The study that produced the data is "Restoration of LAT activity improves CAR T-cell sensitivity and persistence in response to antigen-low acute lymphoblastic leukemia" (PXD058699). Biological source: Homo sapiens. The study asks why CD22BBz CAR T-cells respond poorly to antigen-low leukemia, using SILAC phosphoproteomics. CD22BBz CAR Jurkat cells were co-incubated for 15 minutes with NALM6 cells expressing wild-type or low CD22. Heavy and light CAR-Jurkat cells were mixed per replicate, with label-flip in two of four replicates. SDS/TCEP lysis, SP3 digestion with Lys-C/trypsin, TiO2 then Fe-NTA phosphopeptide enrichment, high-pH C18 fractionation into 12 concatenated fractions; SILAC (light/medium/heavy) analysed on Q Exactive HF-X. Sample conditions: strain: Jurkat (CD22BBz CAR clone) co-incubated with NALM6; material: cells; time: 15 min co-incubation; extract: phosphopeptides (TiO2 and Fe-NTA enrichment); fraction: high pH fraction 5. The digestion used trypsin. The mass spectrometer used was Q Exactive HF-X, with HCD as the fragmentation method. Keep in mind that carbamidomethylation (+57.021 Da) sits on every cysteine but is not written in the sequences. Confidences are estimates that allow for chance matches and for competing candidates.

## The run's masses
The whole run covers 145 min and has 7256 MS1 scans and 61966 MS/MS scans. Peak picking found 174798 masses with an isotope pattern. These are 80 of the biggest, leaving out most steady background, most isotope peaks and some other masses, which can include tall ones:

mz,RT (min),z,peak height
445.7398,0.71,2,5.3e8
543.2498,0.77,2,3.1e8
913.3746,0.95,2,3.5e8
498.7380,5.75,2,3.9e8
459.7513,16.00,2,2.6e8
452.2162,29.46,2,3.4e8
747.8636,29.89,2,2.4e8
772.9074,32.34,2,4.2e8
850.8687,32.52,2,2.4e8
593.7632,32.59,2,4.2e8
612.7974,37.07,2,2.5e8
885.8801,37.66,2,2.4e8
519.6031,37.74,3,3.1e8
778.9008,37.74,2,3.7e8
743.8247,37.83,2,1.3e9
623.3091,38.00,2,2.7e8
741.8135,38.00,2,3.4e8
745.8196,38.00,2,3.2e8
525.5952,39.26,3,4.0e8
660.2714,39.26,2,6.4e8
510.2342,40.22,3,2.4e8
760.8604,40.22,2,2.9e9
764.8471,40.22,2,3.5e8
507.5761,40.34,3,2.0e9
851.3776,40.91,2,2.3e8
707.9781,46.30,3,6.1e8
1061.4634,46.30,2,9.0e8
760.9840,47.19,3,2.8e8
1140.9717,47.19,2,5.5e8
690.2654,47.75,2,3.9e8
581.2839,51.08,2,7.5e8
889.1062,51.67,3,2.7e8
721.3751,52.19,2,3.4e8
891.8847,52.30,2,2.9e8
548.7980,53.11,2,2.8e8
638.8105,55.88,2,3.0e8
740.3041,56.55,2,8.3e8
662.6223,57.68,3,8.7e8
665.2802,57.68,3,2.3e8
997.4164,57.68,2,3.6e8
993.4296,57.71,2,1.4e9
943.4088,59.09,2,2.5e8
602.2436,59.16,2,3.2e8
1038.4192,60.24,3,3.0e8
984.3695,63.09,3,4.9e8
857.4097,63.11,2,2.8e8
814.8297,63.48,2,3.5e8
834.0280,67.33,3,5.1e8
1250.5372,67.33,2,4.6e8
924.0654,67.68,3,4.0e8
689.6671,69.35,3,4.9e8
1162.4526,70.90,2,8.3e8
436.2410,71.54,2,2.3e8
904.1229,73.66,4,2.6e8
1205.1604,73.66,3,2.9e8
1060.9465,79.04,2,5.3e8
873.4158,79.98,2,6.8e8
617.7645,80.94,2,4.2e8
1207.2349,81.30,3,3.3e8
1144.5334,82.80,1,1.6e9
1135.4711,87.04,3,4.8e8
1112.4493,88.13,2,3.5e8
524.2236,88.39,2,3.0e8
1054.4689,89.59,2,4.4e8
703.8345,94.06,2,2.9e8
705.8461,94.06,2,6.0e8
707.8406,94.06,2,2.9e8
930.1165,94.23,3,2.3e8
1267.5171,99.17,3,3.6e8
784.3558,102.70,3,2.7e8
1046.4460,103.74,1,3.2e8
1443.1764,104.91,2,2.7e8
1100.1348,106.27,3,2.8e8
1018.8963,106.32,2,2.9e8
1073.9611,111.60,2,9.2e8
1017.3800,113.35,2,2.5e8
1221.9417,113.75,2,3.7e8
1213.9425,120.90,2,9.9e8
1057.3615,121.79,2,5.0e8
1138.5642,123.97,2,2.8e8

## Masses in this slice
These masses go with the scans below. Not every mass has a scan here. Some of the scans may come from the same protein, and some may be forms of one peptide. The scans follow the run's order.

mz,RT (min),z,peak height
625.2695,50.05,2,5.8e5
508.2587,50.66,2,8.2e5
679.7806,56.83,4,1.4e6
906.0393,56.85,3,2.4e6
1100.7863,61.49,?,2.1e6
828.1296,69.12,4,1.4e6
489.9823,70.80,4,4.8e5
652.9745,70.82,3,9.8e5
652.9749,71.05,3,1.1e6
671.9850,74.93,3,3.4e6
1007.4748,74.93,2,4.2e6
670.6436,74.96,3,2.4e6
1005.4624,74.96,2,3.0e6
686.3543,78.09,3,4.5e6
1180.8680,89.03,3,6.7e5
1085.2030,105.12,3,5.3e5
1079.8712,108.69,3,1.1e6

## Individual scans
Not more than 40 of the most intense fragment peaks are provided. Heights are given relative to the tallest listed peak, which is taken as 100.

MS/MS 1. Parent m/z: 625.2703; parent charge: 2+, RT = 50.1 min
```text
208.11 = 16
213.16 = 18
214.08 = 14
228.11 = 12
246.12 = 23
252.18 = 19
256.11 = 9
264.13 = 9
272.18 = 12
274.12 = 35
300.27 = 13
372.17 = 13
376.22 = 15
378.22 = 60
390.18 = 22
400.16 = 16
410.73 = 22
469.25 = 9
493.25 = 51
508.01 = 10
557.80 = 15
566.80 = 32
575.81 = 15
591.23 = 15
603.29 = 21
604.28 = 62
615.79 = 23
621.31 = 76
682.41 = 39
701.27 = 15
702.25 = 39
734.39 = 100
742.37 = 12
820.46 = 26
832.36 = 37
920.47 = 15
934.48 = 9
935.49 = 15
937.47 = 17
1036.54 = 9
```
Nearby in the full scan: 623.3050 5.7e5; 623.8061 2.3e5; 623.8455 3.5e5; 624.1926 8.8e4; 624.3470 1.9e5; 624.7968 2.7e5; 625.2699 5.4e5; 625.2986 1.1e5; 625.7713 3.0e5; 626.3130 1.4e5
Assignments:
252.18: y2 +AR(+6)
591.23: y5 +DGS(ph)
832.36: y7 +LQ
378.22: y4-H3PO4
493.25: y5-H3PO4
621.31: y6-H3PO4
701.27: y6-H2O
702.25: y6-NH3
734.39: y7-H3PO4
920.47: y8-H3PO4
214.08: b3-H2O
400.16: b4-H2O
246.12: internal-SW-CO
256.11: internal-SW-H2O
274.12: internal-SW
Sequences that fit: {"GSSWLQDGS(ph)AR(+6)": "99%"}

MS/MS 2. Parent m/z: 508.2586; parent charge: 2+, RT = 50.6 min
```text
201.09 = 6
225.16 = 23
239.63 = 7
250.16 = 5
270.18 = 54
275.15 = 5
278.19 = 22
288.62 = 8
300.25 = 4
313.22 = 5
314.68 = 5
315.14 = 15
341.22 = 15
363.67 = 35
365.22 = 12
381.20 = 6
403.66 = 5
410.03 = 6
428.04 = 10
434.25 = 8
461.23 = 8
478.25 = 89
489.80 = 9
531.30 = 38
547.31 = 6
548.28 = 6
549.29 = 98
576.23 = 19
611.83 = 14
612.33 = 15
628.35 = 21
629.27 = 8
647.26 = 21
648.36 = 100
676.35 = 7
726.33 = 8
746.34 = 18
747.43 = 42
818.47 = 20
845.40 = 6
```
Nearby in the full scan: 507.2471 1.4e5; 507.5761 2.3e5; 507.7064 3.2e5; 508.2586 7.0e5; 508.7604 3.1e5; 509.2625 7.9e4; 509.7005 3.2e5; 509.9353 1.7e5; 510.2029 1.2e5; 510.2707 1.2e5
Assignments:
576.23: y4
288.62: y4++
647.26: y5 +A
746.34: y6 +V
845.40: y7 +V
270.18: b3 +VAV
250.16: y2-H3PO4
381.20: y3-H3PO4
478.25: y4-H3PO4
239.63: y4-H3PO4++
549.29: y5-H3PO4
275.15: y5-H3PO4++
648.36: y6-H3PO4
747.43: y7-H3PO4
818.47: y8-H3PO4
341.22: internal-AVVA
Sequences that fit: {"VAVVAPMS(ph)R(+6)": "99%"}

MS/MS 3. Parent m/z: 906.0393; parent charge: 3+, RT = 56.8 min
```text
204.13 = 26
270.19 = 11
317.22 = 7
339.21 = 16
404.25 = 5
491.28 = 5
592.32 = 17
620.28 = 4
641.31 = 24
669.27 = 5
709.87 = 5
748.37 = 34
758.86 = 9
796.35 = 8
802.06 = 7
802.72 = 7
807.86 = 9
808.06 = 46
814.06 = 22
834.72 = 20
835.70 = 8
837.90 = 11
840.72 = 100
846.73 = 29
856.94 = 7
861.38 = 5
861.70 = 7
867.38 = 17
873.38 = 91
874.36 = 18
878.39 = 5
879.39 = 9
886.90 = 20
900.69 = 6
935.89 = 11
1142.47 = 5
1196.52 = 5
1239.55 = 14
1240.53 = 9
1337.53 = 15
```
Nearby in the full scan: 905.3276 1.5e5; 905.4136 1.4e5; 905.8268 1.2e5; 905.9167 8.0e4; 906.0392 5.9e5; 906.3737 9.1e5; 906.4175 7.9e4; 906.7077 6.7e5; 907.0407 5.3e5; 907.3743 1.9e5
Assignments:
204.13: y2 +GK
317.22: y3 +I
404.25: y4 +S
491.28: y5 +S
748.37: y7 +PC
641.31: y11++
270.19: b2 +RL
592.32: y11-H3PO4++
339.21: b3-H3PO4
1337.53: b13-H3PO4
669.27: b13-H3PO4++
935.89: b17-H3PO4++
873.38: precursor-H3PO4+++
Sequences that fit: {"RLS(ph)GGSHSYGGES(ph)PRLS(ph)PCSSIGK": "45%", "RLSGGS(ph)HSYGGES(ph)PRLS(ph)PCSSIGK": "20%", "RLSGGSHS(ph)YGGES(ph)PRLS(ph)PCSSIGK": "15%"}
Same sequence; the site is what is uncertain.

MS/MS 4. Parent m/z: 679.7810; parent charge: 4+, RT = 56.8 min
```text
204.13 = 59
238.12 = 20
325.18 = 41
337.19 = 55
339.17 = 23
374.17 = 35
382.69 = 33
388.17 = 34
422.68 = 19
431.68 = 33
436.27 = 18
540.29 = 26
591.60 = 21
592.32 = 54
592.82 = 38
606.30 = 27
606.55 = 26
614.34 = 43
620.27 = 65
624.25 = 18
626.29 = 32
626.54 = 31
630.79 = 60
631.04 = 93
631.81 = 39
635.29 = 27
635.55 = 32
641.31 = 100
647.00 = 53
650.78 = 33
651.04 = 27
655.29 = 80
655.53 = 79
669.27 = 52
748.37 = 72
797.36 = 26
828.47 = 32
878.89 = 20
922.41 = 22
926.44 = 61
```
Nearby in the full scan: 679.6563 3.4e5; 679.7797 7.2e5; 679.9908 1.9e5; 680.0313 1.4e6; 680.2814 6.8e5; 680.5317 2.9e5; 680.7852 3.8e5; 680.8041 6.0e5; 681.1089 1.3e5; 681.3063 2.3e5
Assignments:
204.13: y2 +GK
748.37: y7
641.31: y11++
388.17: b7++
431.68: b8++ +S
592.32: y11-H3PO4++
797.36: y15-H3PO4++
878.89: y16-H3PO4++
922.41: y17-H3PO4++
540.29: b6-H3PO4
339.17: b7-H3PO4++
382.69: b8-H3PO4++
422.68: b8-H2O++
669.27: b13-H3PO4++
655.29: precursor-H3PO4++++
655.53: precursor-H3PO4++++ M+1
Sequences that fit: {"RLS(ph)GGSHSYGGES(ph)PRLS(ph)PCSSIGK": "40%", "RLSGGS(ph)HSYGGES(ph)PRLS(ph)PCSSIGK": "40%"}
Same sequence; the site is what is uncertain.

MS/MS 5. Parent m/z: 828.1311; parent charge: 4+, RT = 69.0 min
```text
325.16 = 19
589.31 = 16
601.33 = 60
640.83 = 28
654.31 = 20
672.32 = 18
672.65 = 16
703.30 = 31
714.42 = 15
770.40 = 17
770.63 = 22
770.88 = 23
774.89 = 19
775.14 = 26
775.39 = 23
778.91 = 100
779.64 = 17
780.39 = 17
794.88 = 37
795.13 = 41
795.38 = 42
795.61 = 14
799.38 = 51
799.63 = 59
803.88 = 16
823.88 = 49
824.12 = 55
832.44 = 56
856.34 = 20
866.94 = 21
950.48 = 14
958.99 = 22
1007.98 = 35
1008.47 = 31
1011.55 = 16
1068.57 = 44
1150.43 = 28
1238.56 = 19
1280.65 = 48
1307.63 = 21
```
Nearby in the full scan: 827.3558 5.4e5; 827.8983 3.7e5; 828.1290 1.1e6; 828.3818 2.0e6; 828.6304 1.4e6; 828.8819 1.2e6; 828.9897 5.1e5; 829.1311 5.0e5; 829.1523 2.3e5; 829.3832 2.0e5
Assignments:
601.33: y5
714.42: y6 +L
1011.55: y9 +PAE
1068.57: y10 +G
1280.65: y12 +PD
640.83: y12++
832.44: y16++
1007.98: y19++ +PSS(ph)
672.32: y19+++
780.39: y22+++ +PVK
703.30: b6
866.94: y17-H3PO4++
958.99: y19-H3PO4++
325.16: b3-NH3
1150.43: b10-NH3
823.88: precursor-NH3++++
824.12: precursor-NH3++++ M+1
Sequences that fit: {"QGRPS(ph)PTS(ph)PVKPSS(ph)PASKPDGPAELPLTDR": "65%", "QGRPSPT(ph)S(ph)PVKPSS(ph)PASKPDGPAELPLTDR": "10%", "QGRPS(ph)PT(ph)SPVKPSS(ph)PASKPDGPAELPLTDR": "10%"}
Same sequence; the site is what is uncertain.

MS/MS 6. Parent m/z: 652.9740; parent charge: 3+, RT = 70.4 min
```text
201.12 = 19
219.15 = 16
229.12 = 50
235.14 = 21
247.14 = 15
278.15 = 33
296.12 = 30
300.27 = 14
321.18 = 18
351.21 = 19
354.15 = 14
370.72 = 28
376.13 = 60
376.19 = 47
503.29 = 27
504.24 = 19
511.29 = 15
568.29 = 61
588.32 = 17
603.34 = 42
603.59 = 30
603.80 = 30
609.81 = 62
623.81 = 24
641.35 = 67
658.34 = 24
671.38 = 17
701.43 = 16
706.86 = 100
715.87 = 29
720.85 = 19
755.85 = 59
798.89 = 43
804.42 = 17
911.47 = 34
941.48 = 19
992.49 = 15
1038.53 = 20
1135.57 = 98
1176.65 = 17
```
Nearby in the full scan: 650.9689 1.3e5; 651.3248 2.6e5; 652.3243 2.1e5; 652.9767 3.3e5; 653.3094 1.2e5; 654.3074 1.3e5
Assignments:
641.35: y5
321.18: y5++
804.42: y6 +Y
941.48: y7 +H
1038.53: y8 +P
1135.57: y9 +P
568.29: y9++
229.12: b2 +LD
376.19: b3 +F
755.85: b13++
609.81: b11-H3PO4++
658.34: b12-H3PO4++
706.86: b13-H3PO4++
201.12: a2
376.13: internal-PPT(ph)
Sequences that fit: {"LDFAPPT(ph)PPHYPPHER(+6)": "99%"}

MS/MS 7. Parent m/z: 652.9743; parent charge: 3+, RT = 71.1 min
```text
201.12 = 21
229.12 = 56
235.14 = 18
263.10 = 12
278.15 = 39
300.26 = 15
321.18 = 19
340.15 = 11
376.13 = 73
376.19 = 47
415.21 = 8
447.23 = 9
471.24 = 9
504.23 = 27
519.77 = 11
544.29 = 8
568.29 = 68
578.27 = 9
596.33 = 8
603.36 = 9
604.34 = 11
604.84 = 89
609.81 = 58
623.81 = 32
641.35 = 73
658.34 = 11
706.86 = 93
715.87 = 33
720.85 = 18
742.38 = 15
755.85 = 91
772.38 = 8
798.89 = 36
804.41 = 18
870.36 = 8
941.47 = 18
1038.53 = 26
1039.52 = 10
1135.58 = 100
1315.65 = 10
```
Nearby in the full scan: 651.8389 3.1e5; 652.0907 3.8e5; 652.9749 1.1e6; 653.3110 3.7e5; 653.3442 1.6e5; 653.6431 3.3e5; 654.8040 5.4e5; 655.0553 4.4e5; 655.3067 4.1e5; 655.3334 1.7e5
Same precursor as scan 6. The peaks in common include scan 6's b13++, y5, y5++, y6, y7, y8, y9 and y9++.
Assignments:
544.29: y4
641.35: y5 +P
321.18: y5++
804.41: y6 +Y
941.47: y7 +H
471.24: y7++
1038.53: y8 +P
519.77: y8++
1135.58: y9 +P
568.29: y9++
229.12: b2 +LD
376.19: b3 +F
447.23: b4 +A
755.85: b13++
742.38: y13-H3PO4++
609.81: b11-H3PO4++
1315.65: b12-H3PO4
706.86: b13-H3PO4++
201.12: a2
263.10: internal-DF
376.13: internal-PPT(ph)
Sequences that fit: {"LDFAPPT(ph)PPHYPPHER(+6)": "99%"}

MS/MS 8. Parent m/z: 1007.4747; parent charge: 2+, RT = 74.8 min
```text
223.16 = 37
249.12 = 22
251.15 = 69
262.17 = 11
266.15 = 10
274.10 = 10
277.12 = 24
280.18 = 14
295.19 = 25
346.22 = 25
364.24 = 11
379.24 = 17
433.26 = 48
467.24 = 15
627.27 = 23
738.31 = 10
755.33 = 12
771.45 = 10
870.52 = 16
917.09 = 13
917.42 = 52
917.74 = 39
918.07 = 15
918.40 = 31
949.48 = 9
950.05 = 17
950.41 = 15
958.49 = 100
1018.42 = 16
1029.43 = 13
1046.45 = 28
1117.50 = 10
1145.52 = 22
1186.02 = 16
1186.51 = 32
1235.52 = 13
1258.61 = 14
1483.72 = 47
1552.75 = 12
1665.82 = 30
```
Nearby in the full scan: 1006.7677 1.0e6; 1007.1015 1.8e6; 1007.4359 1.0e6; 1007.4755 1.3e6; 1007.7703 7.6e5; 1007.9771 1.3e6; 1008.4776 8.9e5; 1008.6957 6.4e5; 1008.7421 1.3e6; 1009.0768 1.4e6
Assignments:
295.19: y3 +SGK(+4)
467.24: y5 +GD
627.27: y6 +C
755.33: y7 +Q
918.40: y8 +Y
1046.45: y9 +Q
1145.52: y10 +V
1258.61: y11 +L
1483.72: y13 +PQ
251.15: b2 +HL
364.24: b3 +L
738.31: y7-NH3
1029.43: y9-NH3
1552.75: y14-H3PO4
1665.82: y15-H3PO4
346.22: b3-H2O
433.26: b4-H3PO4
771.45: b7-H3PO4
870.52: b8-H3PO4
223.16: a2
958.49: precursor-H3PO4++
Sequences that fit: {"HLLS(ph)PQLVQYQCGDSGK(+4)": "99%"}

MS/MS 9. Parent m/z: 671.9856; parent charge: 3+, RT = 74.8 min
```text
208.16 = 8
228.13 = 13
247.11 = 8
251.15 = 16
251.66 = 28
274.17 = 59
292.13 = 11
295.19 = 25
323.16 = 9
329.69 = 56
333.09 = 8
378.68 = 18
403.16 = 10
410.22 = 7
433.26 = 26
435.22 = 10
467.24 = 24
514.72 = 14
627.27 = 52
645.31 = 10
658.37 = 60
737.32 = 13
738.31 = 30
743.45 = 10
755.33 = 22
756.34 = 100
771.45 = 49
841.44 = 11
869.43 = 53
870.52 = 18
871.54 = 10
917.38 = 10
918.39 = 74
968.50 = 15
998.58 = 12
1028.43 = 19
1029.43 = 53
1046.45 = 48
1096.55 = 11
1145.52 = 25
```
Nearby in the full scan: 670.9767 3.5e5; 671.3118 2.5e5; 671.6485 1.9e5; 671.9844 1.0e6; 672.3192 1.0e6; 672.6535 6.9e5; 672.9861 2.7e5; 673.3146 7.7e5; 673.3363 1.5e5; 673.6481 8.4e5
Same neutral mass as scan 8, in a different charge state and at about the same time. Shared peaks include scan 8's b2, y3, y5, y6, y7, y8, y9 and y10.
Assignments:
208.16: y2 +GK(+4)
295.19: y3 +S
410.22: y4 +D
467.24: y5 +G
627.27: y6 +C
755.33: y7 +Q
918.39: y8 +Y
1046.45: y9 +Q
1145.52: y10 +V
251.15: b2 +HL
756.34: b6
378.68: b6++
869.43: b7 +L
435.22: b7++
968.50: b8 +V
1096.55: b9 +Q
737.32: y7-H2O
738.31: y7-NH3
1028.43: y9-H2O
1029.43: y9-NH3
514.72: y9-H2O++
433.26: b4-H3PO4
658.37: b6-H3PO4
329.69: b6-H3PO4++
771.45: b7-H3PO4
870.52: b8-H3PO4
998.58: b9-H3PO4
841.44: a7
228.13: internal-VQ
292.13: internal-QY
333.09: internal-CGD
Sequences that fit: {"HLLS(ph)PQLVQYQCGDSGK(+4)": "99%"}

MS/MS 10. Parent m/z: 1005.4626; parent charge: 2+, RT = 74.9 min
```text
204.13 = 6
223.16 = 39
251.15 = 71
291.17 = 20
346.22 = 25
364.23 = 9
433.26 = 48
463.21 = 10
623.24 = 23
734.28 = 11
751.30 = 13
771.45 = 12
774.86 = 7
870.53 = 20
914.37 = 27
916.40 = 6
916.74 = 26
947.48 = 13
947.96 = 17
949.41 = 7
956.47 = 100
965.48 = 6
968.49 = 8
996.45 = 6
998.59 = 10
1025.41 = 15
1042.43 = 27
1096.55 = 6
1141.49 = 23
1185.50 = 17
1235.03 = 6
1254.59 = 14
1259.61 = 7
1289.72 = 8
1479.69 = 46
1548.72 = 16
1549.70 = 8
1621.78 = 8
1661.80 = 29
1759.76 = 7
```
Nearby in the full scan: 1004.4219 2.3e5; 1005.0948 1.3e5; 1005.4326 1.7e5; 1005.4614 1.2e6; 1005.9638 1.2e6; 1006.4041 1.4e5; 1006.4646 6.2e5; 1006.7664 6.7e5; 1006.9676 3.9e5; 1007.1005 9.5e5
Compared with scan 8, this peptide measures about 4.02 Da lighter. The peaks in common include that scan's b2 and b3. Shifted by that mass: scan 8's y3 to 291.17, y5 to 463.21, y6 to 623.24, y7 to 751.30, y8 to 914.37.
Assignments:
204.13: y2 +GK
291.17: y3 +S
463.21: y5 +GD
623.24: y6 +C
751.30: y7 +Q
914.37: y8 +Y
1042.43: y9 +Q
1141.49: y10 +V
1254.59: y11 +L
1479.69: y13 +PQ
1759.76: y15 +LS(ph)
251.15: b2 +HL
364.23: b3 +L
968.49: b8
1096.55: b9 +Q
1259.61: b10 +Y
734.28: y7-NH3
1025.41: y9-NH3
1548.72: y14-H3PO4
774.86: y14-H3PO4++
1661.80: y15-H3PO4
346.22: b3-H2O
433.26: b4-H3PO4
771.45: b7-H3PO4
870.53: b8-H3PO4
998.59: b9-H3PO4
1621.78: b14-H3PO4
223.16: a2
956.47: precursor-H3PO4++
996.45: precursor-H2O++
Sequences that fit: {"HLLS(ph)PQLVQYQCGDSGK": "99%"}

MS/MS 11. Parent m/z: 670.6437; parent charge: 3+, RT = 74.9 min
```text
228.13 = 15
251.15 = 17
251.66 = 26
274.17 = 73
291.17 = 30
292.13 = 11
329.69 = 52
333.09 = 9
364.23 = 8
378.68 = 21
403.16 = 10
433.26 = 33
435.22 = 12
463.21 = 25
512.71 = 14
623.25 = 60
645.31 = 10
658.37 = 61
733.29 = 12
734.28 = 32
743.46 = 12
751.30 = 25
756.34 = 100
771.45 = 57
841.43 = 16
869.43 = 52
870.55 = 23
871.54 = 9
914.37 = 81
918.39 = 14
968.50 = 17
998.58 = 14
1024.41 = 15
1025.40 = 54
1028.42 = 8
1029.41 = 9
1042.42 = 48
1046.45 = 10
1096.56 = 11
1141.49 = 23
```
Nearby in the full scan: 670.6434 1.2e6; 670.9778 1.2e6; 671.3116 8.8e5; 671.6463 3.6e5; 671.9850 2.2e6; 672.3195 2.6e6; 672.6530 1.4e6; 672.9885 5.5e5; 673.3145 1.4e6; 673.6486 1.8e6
The same neutral mass as scan 10, at another charge and at about the same time. Shared peaks include scan 10's b9, y3, y5, y6, y7, y8, y9 and y10.
Assignments:
291.17: y3 +SGK
463.21: y5 +GD
623.25: y6 +C
751.30: y7 +Q
914.37: y8 +Y
1042.42: y9 +Q
1141.49: y10 +V
251.15: b2 +HL
364.23: b3 +L
756.34: b6 +S(ph)PQ
378.68: b6++
869.43: b7 +L
435.22: b7++
968.50: b8 +V
1096.56: b9 +Q
733.29: y7-H2O
734.28: y7-NH3
1024.41: y9-H2O
1025.40: y9-NH3
512.71: y9-H2O++
433.26: b4-H3PO4
658.37: b6-H3PO4
329.69: b6-H3PO4++
771.45: b7-H3PO4
998.58: b9-H3PO4
841.43: a7
228.13: internal-VQ
292.13: internal-QY
333.09: internal-CGD
Sequences that fit: {"HLLS(ph)PQLVQYQCGDSGK": "99%"}

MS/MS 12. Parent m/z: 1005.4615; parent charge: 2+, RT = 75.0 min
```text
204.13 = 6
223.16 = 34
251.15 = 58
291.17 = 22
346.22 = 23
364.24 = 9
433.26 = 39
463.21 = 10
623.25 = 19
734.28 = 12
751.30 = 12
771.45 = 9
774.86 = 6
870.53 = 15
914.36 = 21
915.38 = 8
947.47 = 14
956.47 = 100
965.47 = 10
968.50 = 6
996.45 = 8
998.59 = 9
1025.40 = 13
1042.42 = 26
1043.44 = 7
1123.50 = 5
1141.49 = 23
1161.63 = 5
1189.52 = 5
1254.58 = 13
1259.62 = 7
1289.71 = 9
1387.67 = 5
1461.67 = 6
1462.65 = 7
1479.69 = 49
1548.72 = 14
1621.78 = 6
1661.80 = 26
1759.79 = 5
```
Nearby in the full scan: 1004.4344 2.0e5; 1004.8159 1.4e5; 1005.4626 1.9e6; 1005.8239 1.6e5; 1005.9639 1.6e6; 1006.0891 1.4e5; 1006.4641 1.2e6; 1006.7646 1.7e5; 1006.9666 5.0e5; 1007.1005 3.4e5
Same neutral mass as scan 11, at another charge and at about the same time. Shared peaks include that scan's b8, y3, y5, y6, y7, y8, y9 and y10.
Assignments:
204.13: y2 +GK
291.17: y3 +S
463.21: y5 +GD
623.25: y6 +C
751.30: y7 +Q
914.36: y8 +Y
1042.42: y9 +Q
1141.49: y10 +V
1254.58: y11 +L
1479.69: y13 +PQ
1759.79: y15 +LS(ph)
251.15: b2 +HL
364.24: b3 +L
968.50: b8
1259.62: b10 +QY
1387.67: b11 +Q
734.28: y7-NH3
1025.40: y9-NH3
1461.67: y13-H2O
1462.65: y13-NH3
1548.72: y14-H3PO4
774.86: y14-H3PO4++
1661.80: y15-H3PO4
346.22: b3-H2O
433.26: b4-H3PO4
771.45: b7-H3PO4
870.53: b8-H3PO4
998.59: b9-H3PO4
1161.63: b10-H3PO4
1289.71: b11-H3PO4
1621.78: b14-H3PO4
223.16: a2
956.47: precursor-H3PO4++
996.45: precursor-H2O++
Sequences that fit: {"HLLS(ph)PQLVQYQCGDSGK": "99%"}

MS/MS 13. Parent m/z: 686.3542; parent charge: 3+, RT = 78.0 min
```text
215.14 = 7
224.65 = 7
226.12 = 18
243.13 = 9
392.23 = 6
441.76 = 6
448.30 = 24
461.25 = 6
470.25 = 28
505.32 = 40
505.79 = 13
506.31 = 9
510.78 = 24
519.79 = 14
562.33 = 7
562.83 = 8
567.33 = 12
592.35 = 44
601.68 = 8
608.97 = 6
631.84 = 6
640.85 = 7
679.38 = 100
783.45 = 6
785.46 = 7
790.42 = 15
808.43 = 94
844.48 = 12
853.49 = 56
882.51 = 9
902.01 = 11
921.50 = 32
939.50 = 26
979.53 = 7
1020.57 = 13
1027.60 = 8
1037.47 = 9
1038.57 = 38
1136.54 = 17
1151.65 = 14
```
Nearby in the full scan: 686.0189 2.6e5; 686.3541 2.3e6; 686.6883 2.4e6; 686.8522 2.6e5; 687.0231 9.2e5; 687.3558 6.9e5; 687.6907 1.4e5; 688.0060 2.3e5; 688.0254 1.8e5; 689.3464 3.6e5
Assignments:
448.30: y4
224.65: y4++
505.32: y5 +G
592.35: y6 +S
679.38: y7 +S
808.43: y8 +E
921.50: y9 +L
853.49: y16++
902.01: y17++ +P
601.68: y17+++
1037.47: b9
1136.54: b10 +V
790.42: y8-H2O
844.48: y16-H2O++
939.50: b9-H3PO4
470.25: b9-H3PO4++
1038.57: b10-H3PO4
519.79: b10-H3PO4++
1151.65: b11-H3PO4
640.85: b12-H3PO4++
215.14: internal-LE-CO
226.12: internal-GPA
243.13: internal-LE
Sequences that fit: {"SS(ph)PPLR(+6)TPDVLESSGPAVR(+6)": "60%", "S(ph)SPPLR(+6)TPDVLESSGPAVR(+6)": "35%"}
Same sequence; the site is what is uncertain.

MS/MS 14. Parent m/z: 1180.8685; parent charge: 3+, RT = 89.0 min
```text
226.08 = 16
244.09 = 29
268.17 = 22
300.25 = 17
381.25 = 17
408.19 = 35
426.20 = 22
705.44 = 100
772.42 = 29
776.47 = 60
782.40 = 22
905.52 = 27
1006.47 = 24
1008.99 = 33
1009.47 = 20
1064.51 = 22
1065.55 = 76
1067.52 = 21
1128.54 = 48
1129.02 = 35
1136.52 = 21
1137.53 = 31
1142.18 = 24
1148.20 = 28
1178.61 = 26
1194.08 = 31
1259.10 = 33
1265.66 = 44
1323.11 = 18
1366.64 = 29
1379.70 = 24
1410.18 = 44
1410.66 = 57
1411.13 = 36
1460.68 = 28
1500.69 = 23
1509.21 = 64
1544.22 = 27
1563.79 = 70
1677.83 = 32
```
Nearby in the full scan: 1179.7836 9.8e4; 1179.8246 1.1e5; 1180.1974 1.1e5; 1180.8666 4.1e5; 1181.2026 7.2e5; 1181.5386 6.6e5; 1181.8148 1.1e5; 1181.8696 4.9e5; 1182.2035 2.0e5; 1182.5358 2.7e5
Assignments:
268.17: y2 +SR(+6)
381.25: y3 +I
705.44: y6 +PLN
776.47: y7 +A
905.52: y8 +E
1065.55: y9 +C
1178.61: y10 +L
1265.66: y11 +S
1379.70: y12 +N
1563.79: y14 +PS
782.40: y14++
1677.83: y15 +N
1008.99: y18++ +SHD
1259.10: y22++
1323.11: y23++ +Q
1366.64: y24++ +S
1410.18: y25++ +S
1460.68: y26++ +T
1509.21: y27++ +P
244.09: b2 +EN
1064.51: y19-NH3++
1128.54: y20-NH3++
1500.69: y27-NH3++
226.08: b2-H2O
426.20: b4-H3PO4
1148.20: precursor-H3PO4+++
Sequences that fit: {"ENLS(ph)PTSSQMIQQSHDNPSNSLCEAPLNISR(+6)": "99%"}

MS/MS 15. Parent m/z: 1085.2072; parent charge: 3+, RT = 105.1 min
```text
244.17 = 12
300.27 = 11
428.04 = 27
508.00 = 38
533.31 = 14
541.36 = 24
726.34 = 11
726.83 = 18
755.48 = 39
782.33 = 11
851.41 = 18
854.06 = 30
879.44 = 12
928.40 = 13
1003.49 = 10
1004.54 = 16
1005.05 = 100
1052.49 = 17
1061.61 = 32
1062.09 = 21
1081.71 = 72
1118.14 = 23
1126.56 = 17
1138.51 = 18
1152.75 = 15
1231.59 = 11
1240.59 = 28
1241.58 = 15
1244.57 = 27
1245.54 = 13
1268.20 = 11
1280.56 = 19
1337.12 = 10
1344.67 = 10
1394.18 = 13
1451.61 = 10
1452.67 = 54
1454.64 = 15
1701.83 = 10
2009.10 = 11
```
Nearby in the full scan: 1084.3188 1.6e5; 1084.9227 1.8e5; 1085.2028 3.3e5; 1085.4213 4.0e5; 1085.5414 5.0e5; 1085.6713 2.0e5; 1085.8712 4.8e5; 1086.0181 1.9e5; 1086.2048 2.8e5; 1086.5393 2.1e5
Assignments:
1081.71: y10
541.36: y10++
1152.75: y11 +A
2009.10: y19
1005.05: y19++
1118.14: y21++ +LL
Sequences that fit: {"TTGM(ox)S(ph)QSTELLPDATDEEVAPPK(+4)PPLPGIR(+6)": "20%", "TTGM(ox)SQS(ph)TELLPDATDEEVAPPK(+4)PPLPGIR(+6)": "15%", "T(ph)TGM(ox)SQSTELLPDATDEEVAPPK(+4)PPLPGIR(+6)": "15%", "TT(ph)GM(ox)SQSTELLPDATDEEVAPPK(+4)PPLPGIR(+6)": "5%"}
Same sequence; the site is what is uncertain.

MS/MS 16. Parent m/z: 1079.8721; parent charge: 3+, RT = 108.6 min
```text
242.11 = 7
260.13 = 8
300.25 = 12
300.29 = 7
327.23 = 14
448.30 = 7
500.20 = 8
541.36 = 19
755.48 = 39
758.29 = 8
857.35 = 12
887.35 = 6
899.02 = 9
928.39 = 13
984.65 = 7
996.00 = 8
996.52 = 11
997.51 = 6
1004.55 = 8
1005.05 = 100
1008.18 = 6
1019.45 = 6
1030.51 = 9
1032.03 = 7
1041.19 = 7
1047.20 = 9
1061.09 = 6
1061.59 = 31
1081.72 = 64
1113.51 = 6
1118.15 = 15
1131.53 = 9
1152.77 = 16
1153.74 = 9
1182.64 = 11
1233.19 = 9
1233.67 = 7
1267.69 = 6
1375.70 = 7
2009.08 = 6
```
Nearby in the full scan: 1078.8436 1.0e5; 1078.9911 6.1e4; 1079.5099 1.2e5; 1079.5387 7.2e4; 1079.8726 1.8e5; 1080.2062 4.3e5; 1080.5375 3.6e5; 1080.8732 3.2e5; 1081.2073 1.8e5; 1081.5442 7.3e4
Assignments:
448.30: y4
755.48: y7 +PPL
984.65: y9 +PK(+4)
1081.72: y10 +P
541.36: y10++
1152.77: y11 +A
899.02: y17++
2009.08: y19 +PD
1005.05: y19++
1061.59: y20++ +L
1118.15: y21++ +L
1182.64: y22++ +E
1233.19: y23++ +T
260.13: b3 +TTG
996.52: y19-NH3++
1267.69: y24-H3PO4++
242.11: b3-H2O
1131.53: b11-H3PO4
1047.20: precursor-H3PO4+++
327.23: internal-PPK(+4)
500.20: internal-PDATD
Sequences that fit: {"TTGMSQS(ph)TELLPDATDEEVAPPK(+4)PPLPGIR(+6)": "60%", "TTGMS(ph)QSTELLPDATDEEVAPPK(+4)PPLPGIR(+6)": "15%", "TTGMSQST(ph)ELLPDATDEEVAPPK(+4)PPLPGIR(+6)": "10%"}
Same sequence; the site is what is uncertain.

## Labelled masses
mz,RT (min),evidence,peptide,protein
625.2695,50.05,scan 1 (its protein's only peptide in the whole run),GSSWLQDGS(ph)AR(+6),RPS6KA4 (rests on one peptide)
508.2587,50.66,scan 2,VAVVAPMS(ph)R(+6),RAPGEF1
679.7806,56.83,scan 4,RLS(ph)GGSHSYGGES(ph)PRLS(ph)PCSSIGK (site uncertain),RAPGEF1
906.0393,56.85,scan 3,RLS(ph)GGSHSYGGES(ph)PRLS(ph)PCSSIGK (only a guess),"RAPGEF1, if the peptide is right"
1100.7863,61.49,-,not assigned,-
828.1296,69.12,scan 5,QGRPS(ph)PTS(ph)PVKPSS(ph)PASKPDGPAELPLTDR (site uncertain),RAPGEF1
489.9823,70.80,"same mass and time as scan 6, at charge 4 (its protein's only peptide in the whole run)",LDFAPPT(ph)PPHYPPHER(+6),DNAAF5 (rests on one peptide)
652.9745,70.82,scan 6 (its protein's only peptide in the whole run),LDFAPPT(ph)PPHYPPHER(+6),DNAAF5 (rests on one peptide)
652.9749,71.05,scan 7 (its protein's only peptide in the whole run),LDFAPPT(ph)PPHYPPHER(+6),DNAAF5 (rests on one peptide)
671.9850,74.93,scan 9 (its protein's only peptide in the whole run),HLLS(ph)PQLVQYQCGDSGK(+4),CEP72 (rests on one peptide)
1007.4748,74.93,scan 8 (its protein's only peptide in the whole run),HLLS(ph)PQLVQYQCGDSGK(+4),CEP72 (rests on one peptide)
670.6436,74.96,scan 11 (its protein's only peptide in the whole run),HLLS(ph)PQLVQYQCGDSGK,CEP72 (rests on one peptide)
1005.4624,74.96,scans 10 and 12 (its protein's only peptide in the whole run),HLLS(ph)PQLVQYQCGDSGK,CEP72 (rests on one peptide)
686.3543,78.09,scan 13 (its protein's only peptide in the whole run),SS(ph)PPLR(+6)TPDVLESSGPAVR(+6) (site uncertain),RPS6KA4 (rests on one peptide)
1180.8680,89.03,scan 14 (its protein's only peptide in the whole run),ENLS(ph)PTSSQMIQQSHDNPSNSLCEAPLNISR(+6),MCPH1 (rests on one peptide)
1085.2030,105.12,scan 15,TTGM(ox)S(ph)QSTELLPDATDEEVAPPK(+4)PPLPGIR(+6) (only a guess),"RAPGEF1, if the peptide is right"
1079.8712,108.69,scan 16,TTGMSQS(ph)TELLPDATDEEVAPPK(+4)PPLPGIR(+6) (site uncertain),RAPGEF1

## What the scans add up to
- Scans 1 and 13: 2 peptides of Ribosomal protein S6 kinase alpha-4 (RPS6KA4, O75676). These scans cover residues 670-699 of its 772 residues.
- Scans 2, 4, 5 and 16: 4 peptides of Rap guanine nucleotide exchange factor 1 (RAPGEF1, Q13905). These scans cover residues 210-239, 247-276, 300-308 and 333-356 of its 1077 residues. Scans 3 and 15 may belong here too.